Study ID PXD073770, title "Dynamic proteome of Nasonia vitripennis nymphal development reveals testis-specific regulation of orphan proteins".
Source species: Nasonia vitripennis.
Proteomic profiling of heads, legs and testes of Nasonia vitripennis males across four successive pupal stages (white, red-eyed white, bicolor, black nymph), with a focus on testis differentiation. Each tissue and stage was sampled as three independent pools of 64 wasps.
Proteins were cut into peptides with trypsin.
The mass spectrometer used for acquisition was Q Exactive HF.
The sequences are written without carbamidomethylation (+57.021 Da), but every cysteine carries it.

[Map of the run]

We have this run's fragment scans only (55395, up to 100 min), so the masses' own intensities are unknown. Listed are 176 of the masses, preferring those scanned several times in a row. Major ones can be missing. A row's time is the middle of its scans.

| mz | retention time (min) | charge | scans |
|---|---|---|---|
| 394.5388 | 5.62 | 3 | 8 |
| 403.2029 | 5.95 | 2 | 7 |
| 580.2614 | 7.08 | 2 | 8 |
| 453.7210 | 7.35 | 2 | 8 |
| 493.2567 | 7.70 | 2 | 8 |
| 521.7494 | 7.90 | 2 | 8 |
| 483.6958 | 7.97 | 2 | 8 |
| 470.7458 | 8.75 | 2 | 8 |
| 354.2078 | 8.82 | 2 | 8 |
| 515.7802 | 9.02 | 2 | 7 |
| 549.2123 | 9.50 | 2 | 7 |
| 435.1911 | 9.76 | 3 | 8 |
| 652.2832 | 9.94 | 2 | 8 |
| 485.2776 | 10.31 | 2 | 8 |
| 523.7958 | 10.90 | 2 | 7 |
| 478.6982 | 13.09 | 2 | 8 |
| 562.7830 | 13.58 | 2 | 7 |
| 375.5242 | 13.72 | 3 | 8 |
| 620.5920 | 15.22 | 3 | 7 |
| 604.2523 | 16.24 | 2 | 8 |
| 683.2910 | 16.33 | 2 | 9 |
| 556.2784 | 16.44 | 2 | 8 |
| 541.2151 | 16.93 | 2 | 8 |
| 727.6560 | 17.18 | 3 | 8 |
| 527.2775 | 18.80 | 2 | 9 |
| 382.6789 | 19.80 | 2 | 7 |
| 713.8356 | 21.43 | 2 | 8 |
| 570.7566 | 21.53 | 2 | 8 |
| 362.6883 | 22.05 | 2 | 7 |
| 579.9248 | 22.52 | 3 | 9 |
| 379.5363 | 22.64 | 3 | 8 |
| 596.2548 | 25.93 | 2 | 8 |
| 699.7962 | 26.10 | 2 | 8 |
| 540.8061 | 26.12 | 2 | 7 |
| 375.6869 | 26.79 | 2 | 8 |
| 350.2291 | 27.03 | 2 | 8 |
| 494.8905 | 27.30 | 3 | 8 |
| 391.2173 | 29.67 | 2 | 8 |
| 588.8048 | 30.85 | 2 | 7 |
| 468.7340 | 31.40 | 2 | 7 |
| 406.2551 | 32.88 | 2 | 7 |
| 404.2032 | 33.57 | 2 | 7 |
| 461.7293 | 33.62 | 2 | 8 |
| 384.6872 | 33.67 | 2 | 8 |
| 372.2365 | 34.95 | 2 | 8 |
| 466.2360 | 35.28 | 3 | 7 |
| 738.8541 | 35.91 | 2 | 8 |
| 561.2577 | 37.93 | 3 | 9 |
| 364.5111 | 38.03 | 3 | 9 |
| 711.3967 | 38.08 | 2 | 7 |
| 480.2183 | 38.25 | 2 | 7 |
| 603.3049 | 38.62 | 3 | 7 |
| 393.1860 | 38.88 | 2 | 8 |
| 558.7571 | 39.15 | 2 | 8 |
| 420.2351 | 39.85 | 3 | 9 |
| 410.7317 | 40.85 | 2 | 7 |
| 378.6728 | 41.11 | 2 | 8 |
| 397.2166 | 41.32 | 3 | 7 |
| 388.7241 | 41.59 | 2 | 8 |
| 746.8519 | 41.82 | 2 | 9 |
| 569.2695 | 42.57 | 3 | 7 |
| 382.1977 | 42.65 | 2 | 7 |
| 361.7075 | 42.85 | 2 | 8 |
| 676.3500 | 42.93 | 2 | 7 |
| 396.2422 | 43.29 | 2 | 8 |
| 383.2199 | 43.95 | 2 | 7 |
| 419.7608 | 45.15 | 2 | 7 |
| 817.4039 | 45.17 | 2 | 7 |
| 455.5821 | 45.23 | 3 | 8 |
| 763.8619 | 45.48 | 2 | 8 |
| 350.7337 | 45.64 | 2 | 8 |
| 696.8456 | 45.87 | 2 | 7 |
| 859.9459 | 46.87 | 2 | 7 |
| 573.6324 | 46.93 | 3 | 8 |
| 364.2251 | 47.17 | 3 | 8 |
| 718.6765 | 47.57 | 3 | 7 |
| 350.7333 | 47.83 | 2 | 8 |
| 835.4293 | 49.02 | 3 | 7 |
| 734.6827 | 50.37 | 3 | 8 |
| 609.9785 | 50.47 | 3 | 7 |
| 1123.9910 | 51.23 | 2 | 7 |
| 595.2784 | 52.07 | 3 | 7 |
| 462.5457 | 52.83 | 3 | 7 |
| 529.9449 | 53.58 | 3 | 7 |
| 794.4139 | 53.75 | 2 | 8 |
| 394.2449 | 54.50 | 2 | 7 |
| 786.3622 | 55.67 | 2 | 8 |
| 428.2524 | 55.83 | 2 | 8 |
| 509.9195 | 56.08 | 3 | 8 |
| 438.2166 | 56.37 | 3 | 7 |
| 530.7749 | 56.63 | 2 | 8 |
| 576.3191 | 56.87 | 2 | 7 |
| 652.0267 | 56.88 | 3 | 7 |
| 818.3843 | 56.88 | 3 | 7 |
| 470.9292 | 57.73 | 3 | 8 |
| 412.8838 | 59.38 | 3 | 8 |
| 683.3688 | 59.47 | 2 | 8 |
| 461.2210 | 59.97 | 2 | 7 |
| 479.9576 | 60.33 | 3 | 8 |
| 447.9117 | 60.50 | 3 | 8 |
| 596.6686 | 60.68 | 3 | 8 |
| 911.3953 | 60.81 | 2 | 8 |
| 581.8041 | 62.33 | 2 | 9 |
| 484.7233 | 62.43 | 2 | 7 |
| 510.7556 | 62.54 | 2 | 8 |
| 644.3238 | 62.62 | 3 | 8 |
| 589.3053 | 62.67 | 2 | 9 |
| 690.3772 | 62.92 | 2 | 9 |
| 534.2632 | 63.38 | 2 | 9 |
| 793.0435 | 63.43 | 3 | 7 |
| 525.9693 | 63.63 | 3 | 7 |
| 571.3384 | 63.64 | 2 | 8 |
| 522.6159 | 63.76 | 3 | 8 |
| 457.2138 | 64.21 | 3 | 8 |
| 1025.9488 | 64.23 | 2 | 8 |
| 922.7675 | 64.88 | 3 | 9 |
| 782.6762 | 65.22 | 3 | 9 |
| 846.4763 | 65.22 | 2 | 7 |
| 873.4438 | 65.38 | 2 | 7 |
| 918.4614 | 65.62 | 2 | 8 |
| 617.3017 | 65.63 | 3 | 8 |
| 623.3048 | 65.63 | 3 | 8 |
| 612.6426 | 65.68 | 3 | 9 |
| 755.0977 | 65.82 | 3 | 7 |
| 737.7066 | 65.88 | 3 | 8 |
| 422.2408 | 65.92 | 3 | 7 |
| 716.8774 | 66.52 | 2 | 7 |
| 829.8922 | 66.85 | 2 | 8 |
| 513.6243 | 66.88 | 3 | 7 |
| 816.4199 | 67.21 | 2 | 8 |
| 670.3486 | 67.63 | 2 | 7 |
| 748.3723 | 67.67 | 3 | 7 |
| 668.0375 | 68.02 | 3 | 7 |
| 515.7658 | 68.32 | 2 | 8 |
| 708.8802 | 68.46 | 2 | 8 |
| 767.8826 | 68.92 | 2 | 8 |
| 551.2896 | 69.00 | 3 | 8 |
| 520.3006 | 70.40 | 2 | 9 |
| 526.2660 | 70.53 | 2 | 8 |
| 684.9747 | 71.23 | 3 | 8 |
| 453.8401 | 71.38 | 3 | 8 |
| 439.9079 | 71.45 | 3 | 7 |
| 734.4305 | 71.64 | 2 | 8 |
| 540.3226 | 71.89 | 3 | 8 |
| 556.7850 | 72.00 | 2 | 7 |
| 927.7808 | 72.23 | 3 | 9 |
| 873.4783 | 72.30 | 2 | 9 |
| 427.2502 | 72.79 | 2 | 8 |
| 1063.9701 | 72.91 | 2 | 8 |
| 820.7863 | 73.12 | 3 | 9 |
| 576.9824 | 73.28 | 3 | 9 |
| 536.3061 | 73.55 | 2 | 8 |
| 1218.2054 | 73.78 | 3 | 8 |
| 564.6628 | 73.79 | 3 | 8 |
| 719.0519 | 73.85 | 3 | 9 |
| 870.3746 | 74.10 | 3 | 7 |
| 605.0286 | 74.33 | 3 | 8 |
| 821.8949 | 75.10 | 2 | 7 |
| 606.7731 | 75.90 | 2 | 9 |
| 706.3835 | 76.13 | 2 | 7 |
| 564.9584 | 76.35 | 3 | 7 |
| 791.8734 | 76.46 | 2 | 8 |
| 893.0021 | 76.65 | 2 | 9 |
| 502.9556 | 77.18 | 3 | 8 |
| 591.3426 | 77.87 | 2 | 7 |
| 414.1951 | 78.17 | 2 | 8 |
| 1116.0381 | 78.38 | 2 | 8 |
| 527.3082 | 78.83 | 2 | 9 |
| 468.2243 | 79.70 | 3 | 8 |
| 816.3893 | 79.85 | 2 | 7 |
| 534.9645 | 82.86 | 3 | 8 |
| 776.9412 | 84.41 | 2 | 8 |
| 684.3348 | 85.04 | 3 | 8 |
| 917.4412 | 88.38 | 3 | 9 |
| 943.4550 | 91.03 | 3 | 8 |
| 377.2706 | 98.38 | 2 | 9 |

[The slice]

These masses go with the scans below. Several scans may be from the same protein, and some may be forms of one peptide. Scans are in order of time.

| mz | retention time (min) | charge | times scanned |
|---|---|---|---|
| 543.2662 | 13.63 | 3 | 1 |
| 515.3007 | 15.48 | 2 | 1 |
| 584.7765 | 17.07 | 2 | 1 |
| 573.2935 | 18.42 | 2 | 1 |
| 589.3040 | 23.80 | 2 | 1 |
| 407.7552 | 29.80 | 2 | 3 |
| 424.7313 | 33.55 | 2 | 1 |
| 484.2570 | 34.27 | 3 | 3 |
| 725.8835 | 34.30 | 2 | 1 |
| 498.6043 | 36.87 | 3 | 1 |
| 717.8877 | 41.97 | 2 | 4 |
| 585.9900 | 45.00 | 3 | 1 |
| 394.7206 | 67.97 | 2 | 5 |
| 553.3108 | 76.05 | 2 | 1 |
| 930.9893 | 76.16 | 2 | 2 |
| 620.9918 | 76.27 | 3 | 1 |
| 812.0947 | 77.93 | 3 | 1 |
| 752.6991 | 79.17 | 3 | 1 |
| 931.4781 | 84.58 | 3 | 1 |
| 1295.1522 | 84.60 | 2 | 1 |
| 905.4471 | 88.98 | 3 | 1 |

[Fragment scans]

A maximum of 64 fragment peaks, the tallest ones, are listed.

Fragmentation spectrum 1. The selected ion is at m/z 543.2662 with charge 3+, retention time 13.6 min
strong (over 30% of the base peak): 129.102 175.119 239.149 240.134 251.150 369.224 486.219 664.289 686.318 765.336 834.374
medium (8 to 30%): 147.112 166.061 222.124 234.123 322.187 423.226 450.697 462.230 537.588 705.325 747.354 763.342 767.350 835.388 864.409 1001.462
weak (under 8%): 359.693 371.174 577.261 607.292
Best match: QKPLCHVTSDETGR
Probability: 99%
Protein: Nodal modulator 1 (100118729, A0A7M7H8G7)
What each peak is: 175.119 y1; 239.149 b2-H2O; 240.134 b2-NH3; 371.174 internal PLC; 423.226 b7-H2O++; 462.230 y4; 537.588 precursor-NH3+++; 577.261 y5; 664.289 y6; 686.318 y12++; 747.354 b6-NH3; 765.336 y7; 864.409 y8; 1001.462 y9

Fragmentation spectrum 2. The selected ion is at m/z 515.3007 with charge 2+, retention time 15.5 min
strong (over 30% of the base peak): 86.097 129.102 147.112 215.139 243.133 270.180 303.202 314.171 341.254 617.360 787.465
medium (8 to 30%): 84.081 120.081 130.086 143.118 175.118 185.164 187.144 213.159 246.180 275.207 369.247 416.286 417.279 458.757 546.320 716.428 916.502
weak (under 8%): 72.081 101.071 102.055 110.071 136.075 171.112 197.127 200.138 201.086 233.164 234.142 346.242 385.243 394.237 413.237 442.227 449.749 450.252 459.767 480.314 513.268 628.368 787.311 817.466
Best match: LEAVAEAAKK
Probability: 99%
Protein: Proteasome subunit alpha type (A0A7M7QWT6)
What each peak is: 72.081 immonium V; 84.081 immonium K-NH3; 86.097 immonium L/I; 102.055 immonium E; 129.102 y1-H2O; 130.086 y1-NH3; 143.118 internal AV-CO; 147.112 y1; 171.112 internal AV; 200.138 internal AK; 201.086 internal EA; 215.139 a2; 243.133 b2; 275.207 y2; 314.171 b3; 346.242 y3; 385.243 a4; 394.237 y8++; 413.237 b4; 417.279 y4; 449.749 y9-H2O++; 458.757 y9++; 546.320 y5; 617.360 y6; 716.428 y7; 787.465 y8; 916.502 y9

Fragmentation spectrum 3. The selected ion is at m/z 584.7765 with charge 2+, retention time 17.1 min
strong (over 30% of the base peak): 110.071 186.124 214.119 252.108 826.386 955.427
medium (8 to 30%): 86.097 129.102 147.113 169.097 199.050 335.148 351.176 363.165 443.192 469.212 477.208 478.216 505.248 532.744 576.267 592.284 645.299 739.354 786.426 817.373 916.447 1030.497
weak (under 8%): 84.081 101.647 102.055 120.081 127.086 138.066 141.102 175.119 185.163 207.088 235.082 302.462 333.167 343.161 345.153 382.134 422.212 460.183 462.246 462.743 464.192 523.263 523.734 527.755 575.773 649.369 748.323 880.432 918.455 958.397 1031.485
Best match: NVESFKECR
Probability: 99%
Protein: 26S proteasome non-ATPase regulatory subunit 5 (100121384, A0A7M7G656)
What each peak is: 84.081 immonium K-NH3; 102.055 immonium E; 120.081 immonium F; 175.119 y1; 186.124 a2; 214.119 b2; 335.148 y2; 343.161 b3; 464.192 y3; 469.212 y7-H2O++; 478.216 y7++; 527.755 y8++; 575.773 precursor-H2O++; 576.267 precursor-NH3++; 592.284 y4; 739.354 y5; 817.373 b7-NH3; 826.386 y6; 955.427 y7

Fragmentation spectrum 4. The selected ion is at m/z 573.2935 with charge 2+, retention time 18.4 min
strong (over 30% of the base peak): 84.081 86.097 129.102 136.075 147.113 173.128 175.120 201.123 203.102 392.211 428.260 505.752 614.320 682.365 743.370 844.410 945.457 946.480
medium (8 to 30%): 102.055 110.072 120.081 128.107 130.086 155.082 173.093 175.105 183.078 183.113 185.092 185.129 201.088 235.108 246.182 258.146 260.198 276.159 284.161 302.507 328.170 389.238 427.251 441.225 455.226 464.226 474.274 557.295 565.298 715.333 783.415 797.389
Best match: VTTTEGEPVGR
Probability: 99%
Protein: Nodal modulator 1 (100118729, A0A7M7H8G7)
What each peak is: 102.055 immonium E; 173.128 a2; 175.105 internal TT-CO; 175.120 y1; 183.113 b2-H2O; 185.092 internal TT-H2O; 201.123 b2; 203.102 internal TT; 284.161 b3-H2O; 428.260 y4; 464.226 y9-H2O++; 557.295 y5; 614.320 y6; 743.370 y7; 844.410 y8; 945.457 y9

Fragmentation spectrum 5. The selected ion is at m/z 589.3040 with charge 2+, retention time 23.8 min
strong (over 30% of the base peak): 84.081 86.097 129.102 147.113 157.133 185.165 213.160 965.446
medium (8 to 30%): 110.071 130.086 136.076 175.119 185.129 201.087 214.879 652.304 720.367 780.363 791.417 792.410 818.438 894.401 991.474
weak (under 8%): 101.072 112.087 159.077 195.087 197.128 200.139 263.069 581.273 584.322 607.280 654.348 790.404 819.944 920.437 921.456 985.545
Best match: VIANQAENYR
Probability: 99%
Protein: Nodal modulator 1 (100118729, A0A7M7H8G7)
What each peak is: 86.097 immonium L/I; 101.072 immonium Q; 112.087 immonium R-NH3; 136.076 immonium Y; 157.133 internal IA-CO; 175.119 y1; 185.129 internal IA; 185.165 a2; 201.087 internal AE; 213.160 b2; 581.273 y4; 652.304 y5; 780.363 y6; 894.401 y7; 965.446 y8

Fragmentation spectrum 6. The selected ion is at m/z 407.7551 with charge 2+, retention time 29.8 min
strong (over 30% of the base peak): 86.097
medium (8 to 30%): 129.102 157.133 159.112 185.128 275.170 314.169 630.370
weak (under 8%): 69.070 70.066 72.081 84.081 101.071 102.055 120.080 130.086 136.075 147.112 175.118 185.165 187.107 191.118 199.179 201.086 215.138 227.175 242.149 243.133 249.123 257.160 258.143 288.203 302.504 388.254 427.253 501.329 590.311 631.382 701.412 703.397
Best match: IAEIIQK
Probability: 99%
Protein: 26S proteasome non-ATPase regulatory subunit 5 (100121384, A0A7M7G656)
What each peak is: 84.081 immonium K-NH3; 86.097 immonium L/I; 101.071 immonium Q; 102.055 immonium E; 129.102 y1-H2O; 130.086 y1-NH3; 147.112 y1; 157.133 a2; 185.128 b2; 199.179 internal II-CO; 201.086 internal AE; 215.138 internal EI-CO; 227.175 internal II; 242.149 internal IQ; 243.133 internal EI; 257.160 y2-H2O; 258.143 y2-NH3; 275.170 y2; 314.169 b3; 388.254 y3; 427.253 b4; 701.412 y6

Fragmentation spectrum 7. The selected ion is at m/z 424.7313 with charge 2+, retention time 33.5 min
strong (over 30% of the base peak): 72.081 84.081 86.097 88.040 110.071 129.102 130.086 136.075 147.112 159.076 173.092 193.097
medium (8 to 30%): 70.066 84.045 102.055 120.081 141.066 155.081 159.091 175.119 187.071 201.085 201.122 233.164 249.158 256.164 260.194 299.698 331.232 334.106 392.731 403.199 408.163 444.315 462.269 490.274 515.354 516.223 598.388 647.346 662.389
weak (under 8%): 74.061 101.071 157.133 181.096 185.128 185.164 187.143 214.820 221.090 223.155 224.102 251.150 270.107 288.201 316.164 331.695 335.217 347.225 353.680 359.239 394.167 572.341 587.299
Best match: DAM(+15.99)ALAIK
Probability: 99%
Protein: Proteasome subunit alpha type (A0A7M7QWT6)
What each peak is: 84.081 immonium K-NH3; 86.097 immonium L/I; 88.040 a1; 129.102 y1-H2O; 130.086 y1-NH3; 147.112 y1; 159.076 a2; 187.071 b2; 256.164 internal ALA; 260.194 y2; 270.107 b3-CH4SO; 299.698 y6-CH4SO++; 331.232 y3; 331.695 y6++; 334.106 b3; 392.731 precursor-CH4SO++; 403.199 internal AM(+15.99)AL; 444.315 y4; 515.354 y5; 598.388 y6-CH4SO; 662.389 y6

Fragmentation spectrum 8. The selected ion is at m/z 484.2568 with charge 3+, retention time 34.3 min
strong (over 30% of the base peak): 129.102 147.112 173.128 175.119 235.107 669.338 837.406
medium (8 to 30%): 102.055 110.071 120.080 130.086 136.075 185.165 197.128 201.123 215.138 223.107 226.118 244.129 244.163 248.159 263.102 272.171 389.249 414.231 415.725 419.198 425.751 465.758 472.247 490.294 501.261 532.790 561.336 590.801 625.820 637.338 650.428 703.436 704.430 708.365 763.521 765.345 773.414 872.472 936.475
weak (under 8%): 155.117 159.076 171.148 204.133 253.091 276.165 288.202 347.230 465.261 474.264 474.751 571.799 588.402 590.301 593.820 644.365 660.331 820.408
Best match: LSADKVEM(+15.99)ATLTR
Probability: 99%
Protein: Proteasome subunit alpha type (A0A7M7QWT6)
What each peak is: 102.055 immonium E; 173.128 a2; 175.119 y1; 201.123 b2; 244.163 a3; 276.165 y2; 389.249 y3; 414.231 internal ADKV; 490.294 y4; 532.790 y9++; 561.336 y5; 590.301 y10++; 593.820 y11-CH4SO++; 625.820 y11++; 637.338 y12-CH4SO++; 644.365 y6-CH4SO; 660.331 y12-H2O++; 669.338 y12++; 708.365 y6; 773.414 y7-CH4SO; 837.406 y7; 872.472 y8-CH4SO; 936.475 y8

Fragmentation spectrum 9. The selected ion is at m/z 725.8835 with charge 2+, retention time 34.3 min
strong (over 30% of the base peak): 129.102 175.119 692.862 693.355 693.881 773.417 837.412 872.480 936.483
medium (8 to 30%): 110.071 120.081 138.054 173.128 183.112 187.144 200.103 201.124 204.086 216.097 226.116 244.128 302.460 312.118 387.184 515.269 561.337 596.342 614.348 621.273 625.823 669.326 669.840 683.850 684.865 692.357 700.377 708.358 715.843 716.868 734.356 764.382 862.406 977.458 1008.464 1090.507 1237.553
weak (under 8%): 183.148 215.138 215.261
Same neutral mass as scan 8, in a different charge state and at about the same time. Shared peaks include that scan's b2, y1, y5, y6, y7, y8 and y11++.
Best match: LSADKVEM(+15.99)ATLTR
Probability: 99%
Protein: Proteasome subunit alpha type (A0A7M7QWT6)
What each peak is: 173.128 a2; 175.119 y1; 183.112 b2-H2O; 201.124 b2; 387.184 b4; 561.337 y5; 596.342 b6-H2O; 614.348 b6; 625.823 y11++; 693.881 precursor-CH4SO++; 708.358 y6; 716.868 precursor-H2O++; 773.417 y7-CH4SO; 837.412 y7; 872.480 y8-CH4SO; 936.483 y8

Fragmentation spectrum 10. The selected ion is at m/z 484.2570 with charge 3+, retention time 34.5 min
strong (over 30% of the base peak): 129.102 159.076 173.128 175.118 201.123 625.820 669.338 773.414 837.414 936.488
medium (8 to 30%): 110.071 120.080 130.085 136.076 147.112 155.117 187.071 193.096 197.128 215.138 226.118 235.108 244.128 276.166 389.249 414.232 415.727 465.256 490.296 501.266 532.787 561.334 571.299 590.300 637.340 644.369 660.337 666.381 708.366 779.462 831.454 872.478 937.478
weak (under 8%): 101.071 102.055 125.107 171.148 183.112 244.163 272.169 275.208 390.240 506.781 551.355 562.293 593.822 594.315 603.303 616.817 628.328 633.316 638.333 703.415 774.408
Same precursor as scan 8 and at about the same time. Shared peaks include that scan's y5, y6, y7, y8, y9++, y10++, y11++ and y12++.
Best match: LSADKVEM(+15.99)ATLTR
Probability: 99%
Protein: Proteasome subunit alpha type (A0A7M7QWT6)
What each peak is: 102.055 immonium E; 159.076 internal SA; 173.128 a2; 175.118 y1; 183.112 b2-H2O; 187.071 internal AD; 197.128 internal TL-H2O; 201.123 b2; 215.138 internal TL; 244.128 internal DK; 244.163 a3; 272.169 y5-H2O++; 276.166 y2; 389.249 y3; 414.232 internal ADKV; 490.296 y4; 532.787 y9++; 561.334 y5; 590.300 y10++; 593.822 y11-CH4SO++; 616.817 y11-H2O++; 625.820 y11++; 637.340 y12-CH4SO++; 644.369 y6-CH4SO; 660.337 y12-H2O++; 669.338 y12++; 708.366 y6; 773.414 y7-CH4SO; 837.414 y7; 872.478 y8-CH4SO; 936.488 y8

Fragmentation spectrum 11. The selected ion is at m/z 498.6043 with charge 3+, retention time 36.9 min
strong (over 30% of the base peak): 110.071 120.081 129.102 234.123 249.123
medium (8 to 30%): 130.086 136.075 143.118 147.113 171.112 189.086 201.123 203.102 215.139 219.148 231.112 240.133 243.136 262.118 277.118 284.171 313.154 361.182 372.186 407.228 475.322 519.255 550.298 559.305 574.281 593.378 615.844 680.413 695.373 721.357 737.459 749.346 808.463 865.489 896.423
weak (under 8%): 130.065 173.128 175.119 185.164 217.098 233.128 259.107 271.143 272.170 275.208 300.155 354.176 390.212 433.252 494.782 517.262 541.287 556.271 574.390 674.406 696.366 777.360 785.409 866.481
Best match: IEGLSEGQSPIVHK
Probability: 99%
Protein: Nodal modulator 1 (100118729, A0A7M7H8G7)
What each peak is: 110.071 immonium H; 129.102 y1-H2O; 130.086 y1-NH3; 147.113 y1; 215.139 a2; 243.136 b2; 284.171 y2; 300.155 b3; 433.252 y8++; 541.287 y10++; 593.378 y5; 680.413 y6; 808.463 y7; 865.489 y8

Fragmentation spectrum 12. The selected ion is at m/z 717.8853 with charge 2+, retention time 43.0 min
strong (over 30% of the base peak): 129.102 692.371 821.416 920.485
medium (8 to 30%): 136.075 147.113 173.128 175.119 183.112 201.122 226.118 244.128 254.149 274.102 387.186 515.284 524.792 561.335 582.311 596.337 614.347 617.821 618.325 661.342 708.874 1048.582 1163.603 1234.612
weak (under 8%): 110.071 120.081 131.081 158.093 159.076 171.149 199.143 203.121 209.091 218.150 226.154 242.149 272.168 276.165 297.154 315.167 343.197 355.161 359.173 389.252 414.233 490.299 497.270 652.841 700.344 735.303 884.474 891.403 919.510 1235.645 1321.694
Relative to scan 8, the neutral mass is about 15.99 Da lighter. The peaks in common include scan 8's b2, y1, y2, y3, y4 and y5. Moved by the same mass, divided by the ion's charge: scan 8's y6 to 692.371, y7 to 821.416, y8 to 920.485, y9++ to 524.792, y10++ to 582.311.
Best match: LSADKVEMATLTR
Probability: 99%
Protein: Proteasome subunit alpha type (A0A7M7QWT6)
What each peak is: 131.081 internal SA-CO; 158.093 y1-NH3; 159.076 internal SA; 173.128 a2; 175.119 y1; 183.112 b2-H2O; 201.122 b2; 244.128 internal DK; 254.149 b3-H2O; 274.102 internal SAD; 276.165 y2; 315.167 internal ADK; 343.197 internal DKV; 387.186 b4; 389.252 y3; 414.233 internal ADKV; 490.299 y4; 497.270 b5-H2O; 515.284 b5; 524.792 y9++; 561.335 y5; 582.311 y10++; 596.337 b6-H2O; 614.347 b6; 617.821 y11++; 618.325 y11++ M+1; 652.841 y12-NH3++; 661.342 y12++; 692.371 y6; 708.874 precursor-H2O++; 821.416 y7; 920.485 y8; 1048.582 y9; 1163.603 y10; 1321.694 y12

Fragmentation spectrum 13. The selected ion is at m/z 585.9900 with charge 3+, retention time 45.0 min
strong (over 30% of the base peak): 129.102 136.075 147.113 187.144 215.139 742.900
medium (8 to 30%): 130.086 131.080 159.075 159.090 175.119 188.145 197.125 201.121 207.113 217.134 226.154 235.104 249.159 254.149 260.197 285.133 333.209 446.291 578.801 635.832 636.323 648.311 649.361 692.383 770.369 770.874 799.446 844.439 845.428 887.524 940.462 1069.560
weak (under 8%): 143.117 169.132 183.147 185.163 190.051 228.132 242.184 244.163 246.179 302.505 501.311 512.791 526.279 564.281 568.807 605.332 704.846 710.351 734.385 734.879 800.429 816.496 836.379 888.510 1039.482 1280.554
Best match: GTITLNSPKPADDISVK
Probability: 99%
Protein: Nodal modulator 1 (100118729, A0A7M7H8G7)
What each peak is: 129.102 y1-H2O; 130.086 y1-NH3; 131.080 a2; 147.113 y1; 159.075 b2; 215.139 y4-NH3++; 244.163 a3; 246.179 y2; 254.149 b3-H2O; 333.209 y3; 446.291 y4; 635.832 y12++; 692.383 y13++; 734.385 y14-NH3++; 742.900 y14++; 799.446 y15++; 844.439 y8

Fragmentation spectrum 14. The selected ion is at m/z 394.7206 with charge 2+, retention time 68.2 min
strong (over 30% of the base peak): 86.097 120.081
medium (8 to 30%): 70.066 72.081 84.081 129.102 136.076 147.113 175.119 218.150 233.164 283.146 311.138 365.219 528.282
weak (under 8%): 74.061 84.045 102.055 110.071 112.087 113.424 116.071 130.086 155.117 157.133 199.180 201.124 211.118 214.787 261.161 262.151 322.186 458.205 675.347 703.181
Best match: none found

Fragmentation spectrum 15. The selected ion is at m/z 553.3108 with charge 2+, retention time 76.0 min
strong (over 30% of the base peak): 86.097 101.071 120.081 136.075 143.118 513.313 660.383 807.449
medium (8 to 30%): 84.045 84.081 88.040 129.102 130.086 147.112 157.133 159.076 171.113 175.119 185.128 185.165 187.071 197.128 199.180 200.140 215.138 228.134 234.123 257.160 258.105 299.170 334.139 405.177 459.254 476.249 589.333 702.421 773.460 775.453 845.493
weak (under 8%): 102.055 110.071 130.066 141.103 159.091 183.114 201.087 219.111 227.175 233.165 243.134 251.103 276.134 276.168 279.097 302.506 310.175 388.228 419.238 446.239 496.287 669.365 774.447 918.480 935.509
Best match: GLQFFPLQR
Probability: 99%
Protein: Nodal modulator 1 (100118729, A0A7M7H8G7)
What each peak is: 84.045 immonium Q-NH3; 86.097 immonium L/I; 101.071 immonium Q; 120.081 immonium F; 143.118 a2; 171.113 b2; 175.119 y1; 257.160 y4++; 276.134 internal QF; 299.170 b3; 446.239 b4; 496.287 y4-NH3; 513.313 y4; 660.383 y5; 807.449 y6; 918.480 y7-NH3; 935.509 y7

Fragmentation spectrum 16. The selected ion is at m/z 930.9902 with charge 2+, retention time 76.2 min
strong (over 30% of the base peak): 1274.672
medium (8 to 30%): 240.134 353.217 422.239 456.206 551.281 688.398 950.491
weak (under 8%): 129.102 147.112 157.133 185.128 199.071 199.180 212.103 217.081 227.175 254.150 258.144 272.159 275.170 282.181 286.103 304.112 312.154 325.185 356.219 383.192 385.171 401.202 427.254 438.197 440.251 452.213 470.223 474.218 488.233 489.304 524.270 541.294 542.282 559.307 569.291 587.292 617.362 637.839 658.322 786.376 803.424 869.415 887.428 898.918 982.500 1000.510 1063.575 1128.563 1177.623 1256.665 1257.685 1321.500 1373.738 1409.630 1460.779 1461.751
Best match: ALSESVPNIFDAQTIQK
Probability: 99%
Protein: 26S proteasome non-ATPase regulatory subunit 5 (100121384, A0A7M7G656)
What each peak is: 129.102 y1-H2O; 147.112 y1; 157.133 a2; 185.128 b2; 199.071 internal SE-H2O; 212.103 internal PN; 217.081 internal SE; 254.150 b3-H2O; 258.144 y2-NH3; 272.159 b3; 275.170 y2; 286.103 internal SES-H2O; 304.112 internal SES; 325.185 internal PNI; 383.192 b4-H2O; 401.202 b4; 470.223 b5-H2O; 488.233 b5; 489.304 y4; 569.291 b6-H2O; 617.362 y5; 637.839 y11++; 658.322 internal PNIFDA; 688.398 y6; 803.424 y7; 950.491 y8; 1063.575 y9; 1177.623 y10; 1256.665 y11-H2O; 1274.672 y11; 1373.738 y12; 1460.779 y13

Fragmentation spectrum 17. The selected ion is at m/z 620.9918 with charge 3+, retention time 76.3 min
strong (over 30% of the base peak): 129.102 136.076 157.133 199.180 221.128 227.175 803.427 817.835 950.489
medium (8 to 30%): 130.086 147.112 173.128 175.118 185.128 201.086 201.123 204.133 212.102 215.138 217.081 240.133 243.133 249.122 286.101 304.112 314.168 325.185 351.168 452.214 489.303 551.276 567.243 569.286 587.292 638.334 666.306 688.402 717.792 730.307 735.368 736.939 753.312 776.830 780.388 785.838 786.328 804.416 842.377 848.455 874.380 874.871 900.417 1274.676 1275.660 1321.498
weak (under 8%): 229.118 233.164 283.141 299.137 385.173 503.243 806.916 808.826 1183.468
Same neutral mass as scan 16, in a different charge state and at about the same time. The peaks in common include that scan's b2, y1, y4, y6, y7, y8 and y11.
Best match: ALSESVPNIFDAQTIQK
Probability: 90%
Protein: 26S proteasome non-ATPase regulatory subunit 5 (100121384, A0A7M7G656)
What each peak is: 129.102 y1-H2O; 130.086 y1-NH3; 147.112 y1; 157.133 a2; 185.128 b2; 286.101 internal SES-H2O; 304.112 internal SES; 325.185 internal PNI; 489.303 y4; 569.286 b6-H2O; 688.402 y6; 780.388 b8-H2O; 803.427 y7; 950.489 y8; 1274.676 y11

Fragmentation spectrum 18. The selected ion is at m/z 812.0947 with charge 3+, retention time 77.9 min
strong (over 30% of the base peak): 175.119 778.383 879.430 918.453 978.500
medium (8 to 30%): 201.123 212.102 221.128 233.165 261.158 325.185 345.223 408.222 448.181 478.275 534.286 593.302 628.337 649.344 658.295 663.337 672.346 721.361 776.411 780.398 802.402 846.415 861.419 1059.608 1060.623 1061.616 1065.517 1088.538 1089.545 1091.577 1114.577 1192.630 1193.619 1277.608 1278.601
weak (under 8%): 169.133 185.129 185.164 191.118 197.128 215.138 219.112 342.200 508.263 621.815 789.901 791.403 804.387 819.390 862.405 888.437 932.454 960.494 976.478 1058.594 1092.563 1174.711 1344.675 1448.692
Best match: IFGEDKEVPVQTLVTGQDGVFR
Probability: 99%
Protein: Nodal modulator 1 (100118729, A0A7M7H8G7)
What each peak is: 169.133 internal VP-CO; 175.119 y1; 197.128 internal VP; 201.123 internal VT; 215.138 internal TL; 233.165 a2; 261.158 b2; 325.185 internal PVQ; 478.275 y4; 508.263 b9++; 593.302 y5; 621.815 b11++; 663.337 b12-H2O++; 672.346 b12++; 721.361 y6; 778.383 y7; 819.390 b7; 861.419 y8-H2O; 862.405 y8-NH3; 879.430 y8; 918.453 b8; 960.494 y9-H2O; 978.500 y9; 1091.577 y10; 1114.577 b10; 1192.630 y11

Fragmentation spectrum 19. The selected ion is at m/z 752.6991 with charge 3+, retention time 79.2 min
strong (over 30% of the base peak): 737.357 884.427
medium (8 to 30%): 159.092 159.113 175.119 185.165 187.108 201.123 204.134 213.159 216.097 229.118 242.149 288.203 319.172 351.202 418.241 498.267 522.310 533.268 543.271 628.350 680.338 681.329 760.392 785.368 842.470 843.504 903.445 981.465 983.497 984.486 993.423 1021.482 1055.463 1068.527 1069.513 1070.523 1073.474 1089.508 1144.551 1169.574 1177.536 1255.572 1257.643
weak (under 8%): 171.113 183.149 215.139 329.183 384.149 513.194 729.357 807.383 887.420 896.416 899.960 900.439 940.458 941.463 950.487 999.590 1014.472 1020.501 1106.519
Best match: EGNTELKDGELSVFGFDVSGR
Probability: 99%
Protein: Nodal modulator 1 (100118729, A0A7M7H8G7)
What each peak is: 159.113 internal SV-CO; 175.119 y1; 187.108 internal SV; 201.123 internal LS; 216.097 internal NT; 319.172 y3; 384.149 b4-H2O; 418.241 y4; 513.194 b5-H2O; 533.268 y5; 680.338 y6; 737.357 y7; 884.427 y8; 887.420 b8; 983.497 y9; 1055.463 b10-H2O; 1070.523 y10; 1073.474 b10; 1255.572 b12-H2O

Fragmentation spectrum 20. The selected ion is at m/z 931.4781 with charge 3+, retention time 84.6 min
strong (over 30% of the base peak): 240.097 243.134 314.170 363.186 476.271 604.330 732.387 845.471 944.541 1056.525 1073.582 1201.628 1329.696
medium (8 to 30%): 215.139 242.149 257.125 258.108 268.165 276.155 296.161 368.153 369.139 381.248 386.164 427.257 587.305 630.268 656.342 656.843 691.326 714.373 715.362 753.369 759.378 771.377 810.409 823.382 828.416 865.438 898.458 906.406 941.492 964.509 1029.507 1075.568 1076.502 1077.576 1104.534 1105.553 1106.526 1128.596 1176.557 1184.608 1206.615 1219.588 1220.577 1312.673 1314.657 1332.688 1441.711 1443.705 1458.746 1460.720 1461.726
Best match: ELALSQEGLDYLEQQEVLQQLSEK with an M+2 precursor
Probability: 99%
Protein: 26S proteasome non-ATPase regulatory subunit 5 (100121384, A0A7M7G656)
What each peak is: 215.139 a2; 240.097 internal QE-H2O; 242.149 internal LQ; 243.134 b2; 257.125 internal QQ; 258.108 internal QE; 276.155 y2; 296.161 b3-H2O; 314.170 b3; 363.186 y3; 368.153 internal EQQ-H2O; 386.164 internal EQQ; 427.257 b4; 476.271 y4; 587.305 y5-NH3; 604.330 y5; 656.342 y11-H2O++; 656.843 y11-NH3++; 714.373 y6-H2O; 715.362 y6-NH3; 732.387 y6; 753.369 b7-H2O; 810.409 b8-H2O; 828.416 b8; 845.471 y7; 941.492 b9; 944.541 y8; 1056.525 b10; 1073.582 y9; 1184.608 y10-NH3; 1201.628 y10; 1219.588 b11; 1312.673 y11-NH3; 1314.657 b12-H2O; 1329.696 y11; 1441.711 y12-NH3; 1443.705 b13-H2O; 1458.746 y12; 1461.726 b13

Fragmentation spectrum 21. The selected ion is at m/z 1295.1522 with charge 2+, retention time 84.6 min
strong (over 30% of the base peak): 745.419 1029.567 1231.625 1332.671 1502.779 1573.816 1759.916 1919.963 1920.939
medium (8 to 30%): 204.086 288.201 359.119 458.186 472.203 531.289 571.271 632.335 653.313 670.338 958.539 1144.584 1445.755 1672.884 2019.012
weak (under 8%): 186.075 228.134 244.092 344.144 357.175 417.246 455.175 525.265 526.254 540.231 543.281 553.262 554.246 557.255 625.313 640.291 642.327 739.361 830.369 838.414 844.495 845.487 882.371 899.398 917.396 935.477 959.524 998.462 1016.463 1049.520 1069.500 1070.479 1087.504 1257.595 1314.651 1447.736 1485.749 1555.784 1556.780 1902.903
Best match: LNEDVVCSVAGITSDANVLTNELR
Probability: 90%
Protein: Proteasome subunit alpha type (A0A7M7QWT6)
What each peak is: 228.134 b2; 244.092 internal NE; 288.201 y2; 344.144 internal EDV; 357.175 b3; 359.119 internal NED; 417.246 y3; 455.175 b4-NH3; 458.186 internal NEDV; 472.203 b4; 531.289 y4; 553.262 b5-H2O; 554.246 b5-NH3; 571.271 b5; 632.335 y5; 653.313 b6-NH3; 670.338 b6; 745.419 y6; 830.369 b7; 899.398 b8-H2O; 917.396 b8; 998.462 b9-H2O; 1016.463 b9; 1029.567 y9; 1069.500 b10-H2O; 1070.479 b10-NH3; 1087.504 b10; 1144.584 y10; 1231.625 y11; 1314.651 y12-H2O; 1332.671 y12; 1445.755 y13; 1485.749 y14-NH3; 1502.779 y14; 1556.780 y15-NH3; 1573.816 y15; 1672.884 y16; 1759.916 y17; 1902.903 y18-NH3; 2019.012 y19

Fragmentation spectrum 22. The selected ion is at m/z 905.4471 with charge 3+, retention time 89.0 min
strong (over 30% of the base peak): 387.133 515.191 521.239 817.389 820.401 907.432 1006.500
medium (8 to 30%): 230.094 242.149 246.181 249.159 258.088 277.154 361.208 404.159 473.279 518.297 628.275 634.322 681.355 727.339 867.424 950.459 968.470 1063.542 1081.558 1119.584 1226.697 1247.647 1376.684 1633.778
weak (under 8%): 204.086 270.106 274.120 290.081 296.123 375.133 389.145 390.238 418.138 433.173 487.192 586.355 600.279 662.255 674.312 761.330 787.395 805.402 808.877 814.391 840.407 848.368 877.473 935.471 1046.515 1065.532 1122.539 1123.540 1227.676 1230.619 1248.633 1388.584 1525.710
Best match: YLLQYGETIPCEQLVSWLCDVK
Probability: 99%
Protein: Proteasome subunit alpha type (A0A7M7QWT6)
What each peak is: 230.094 internal PC-CO; 242.149 internal LQ; 246.181 y2; 249.159 a2; 258.088 internal PC; 274.120 internal SW; 277.154 b2; 290.081 internal CE; 361.208 y3; 375.133 internal CDV; 387.133 internal PCE; 390.238 b3; 418.138 internal CEQ; 515.191 internal PCEQ; 518.297 b4; 521.239 y4; 628.275 internal PCEQL; 634.322 y5; 681.355 b5; 727.339 internal PCEQLV; 808.877 y13-NH3++; 817.389 y13++; 820.401 y6; 867.424 b7; 907.432 y7; 950.459 b8-H2O; 968.470 b8; 1006.500 y8; 1063.542 b9-H2O; 1081.558 b9; 1119.584 y9; 1230.619 y10-NH3; 1247.647 y10; 1376.684 y11; 1633.778 y13

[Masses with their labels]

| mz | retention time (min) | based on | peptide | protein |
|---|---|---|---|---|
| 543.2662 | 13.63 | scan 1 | QKPLCHVTSDETGR | Nodal modulator 1 (A0A7M7H8G7) |
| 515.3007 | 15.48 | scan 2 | LEAVAEAAKK | Proteasome subunit alpha type (A0A7M7QWT6) |
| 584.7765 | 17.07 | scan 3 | NVESFKECR | 26S proteasome non-ATPase regulatory subunit 5 (A0A7M7G656) |
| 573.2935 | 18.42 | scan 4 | VTTTEGEPVGR | Nodal modulator 1 (A0A7M7H8G7) |
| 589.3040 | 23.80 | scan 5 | VIANQAENYR | Nodal modulator 1 (A0A7M7H8G7) |
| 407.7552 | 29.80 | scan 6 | IAEIIQK | 26S proteasome non-ATPase regulatory subunit 5 (A0A7M7G656) |
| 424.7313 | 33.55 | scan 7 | DAM(+15.99)ALAIK | Proteasome subunit alpha type (A0A7M7QWT6) |
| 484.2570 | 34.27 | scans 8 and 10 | LSADKVEM(+15.99)ATLTR | Proteasome subunit alpha type (A0A7M7QWT6) |
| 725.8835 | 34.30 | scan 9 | LSADKVEM(+15.99)ATLTR | Proteasome subunit alpha type (A0A7M7QWT6) |
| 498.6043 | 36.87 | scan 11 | IEGLSEGQSPIVHK | Nodal modulator 1 (A0A7M7H8G7) |
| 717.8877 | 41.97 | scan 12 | LSADKVEMATLTR | Proteasome subunit alpha type (A0A7M7QWT6) |
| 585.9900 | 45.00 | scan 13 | GTITLNSPKPADDISVK | Nodal modulator 1 (A0A7M7H8G7) |
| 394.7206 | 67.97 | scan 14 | not assigned | - |
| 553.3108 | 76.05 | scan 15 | GLQFFPLQR | Nodal modulator 1 (A0A7M7H8G7) |
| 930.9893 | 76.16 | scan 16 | ALSESVPNIFDAQTIQK | 26S proteasome non-ATPase regulatory subunit 5 (A0A7M7G656) |
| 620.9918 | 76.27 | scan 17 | ALSESVPNIFDAQTIQK | 26S proteasome non-ATPase regulatory subunit 5 (A0A7M7G656) |
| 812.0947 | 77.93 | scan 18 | IFGEDKEVPVQTLVTGQDGVFR | Nodal modulator 1 (A0A7M7H8G7) |
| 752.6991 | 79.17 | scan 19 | EGNTELKDGELSVFGFDVSGR | Nodal modulator 1 (A0A7M7H8G7) |
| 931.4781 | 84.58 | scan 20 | ELALSQEGLDYLEQQEVLQQLSEK with an M+2 precursor | 26S proteasome non-ATPase regulatory subunit 5 (A0A7M7G656) |
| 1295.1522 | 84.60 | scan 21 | LNEDVVCSVAGITSDANVLTNELR | Proteasome subunit alpha type (A0A7M7QWT6) |
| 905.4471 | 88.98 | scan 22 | YLLQYGETIPCEQLVSWLCDVK | Proteasome subunit alpha type (A0A7M7QWT6) |

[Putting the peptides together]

- Scans 1, 4, 5, 11, 13, 15, 18 and 19: 8 peptides of Nodal modulator 1 (100118729, A0A7M7H8G7). These scans cover residues 195-226, 252-265, 460-468, 656-686, 767-788 and 1021-1030 of its 1210 residues.
- Scans 2, 7, 8, 9, 10, 12, 21 and 22: 5 peptides of Proteasome subunit alpha type (A0A7M7QWT6). These scans cover residues 68-91, 97-118, 188-195, 206-218 and 243-252 of its 257 residues.
- Scans 3, 6, 16, 17 and 20: 4 peptides of 26S proteasome non-ATPase regulatory subunit 5 (100121384, A0A7M7G656). These scans cover residues 236-259, 348-354, 447-455 and 464-480 of its 504 residues.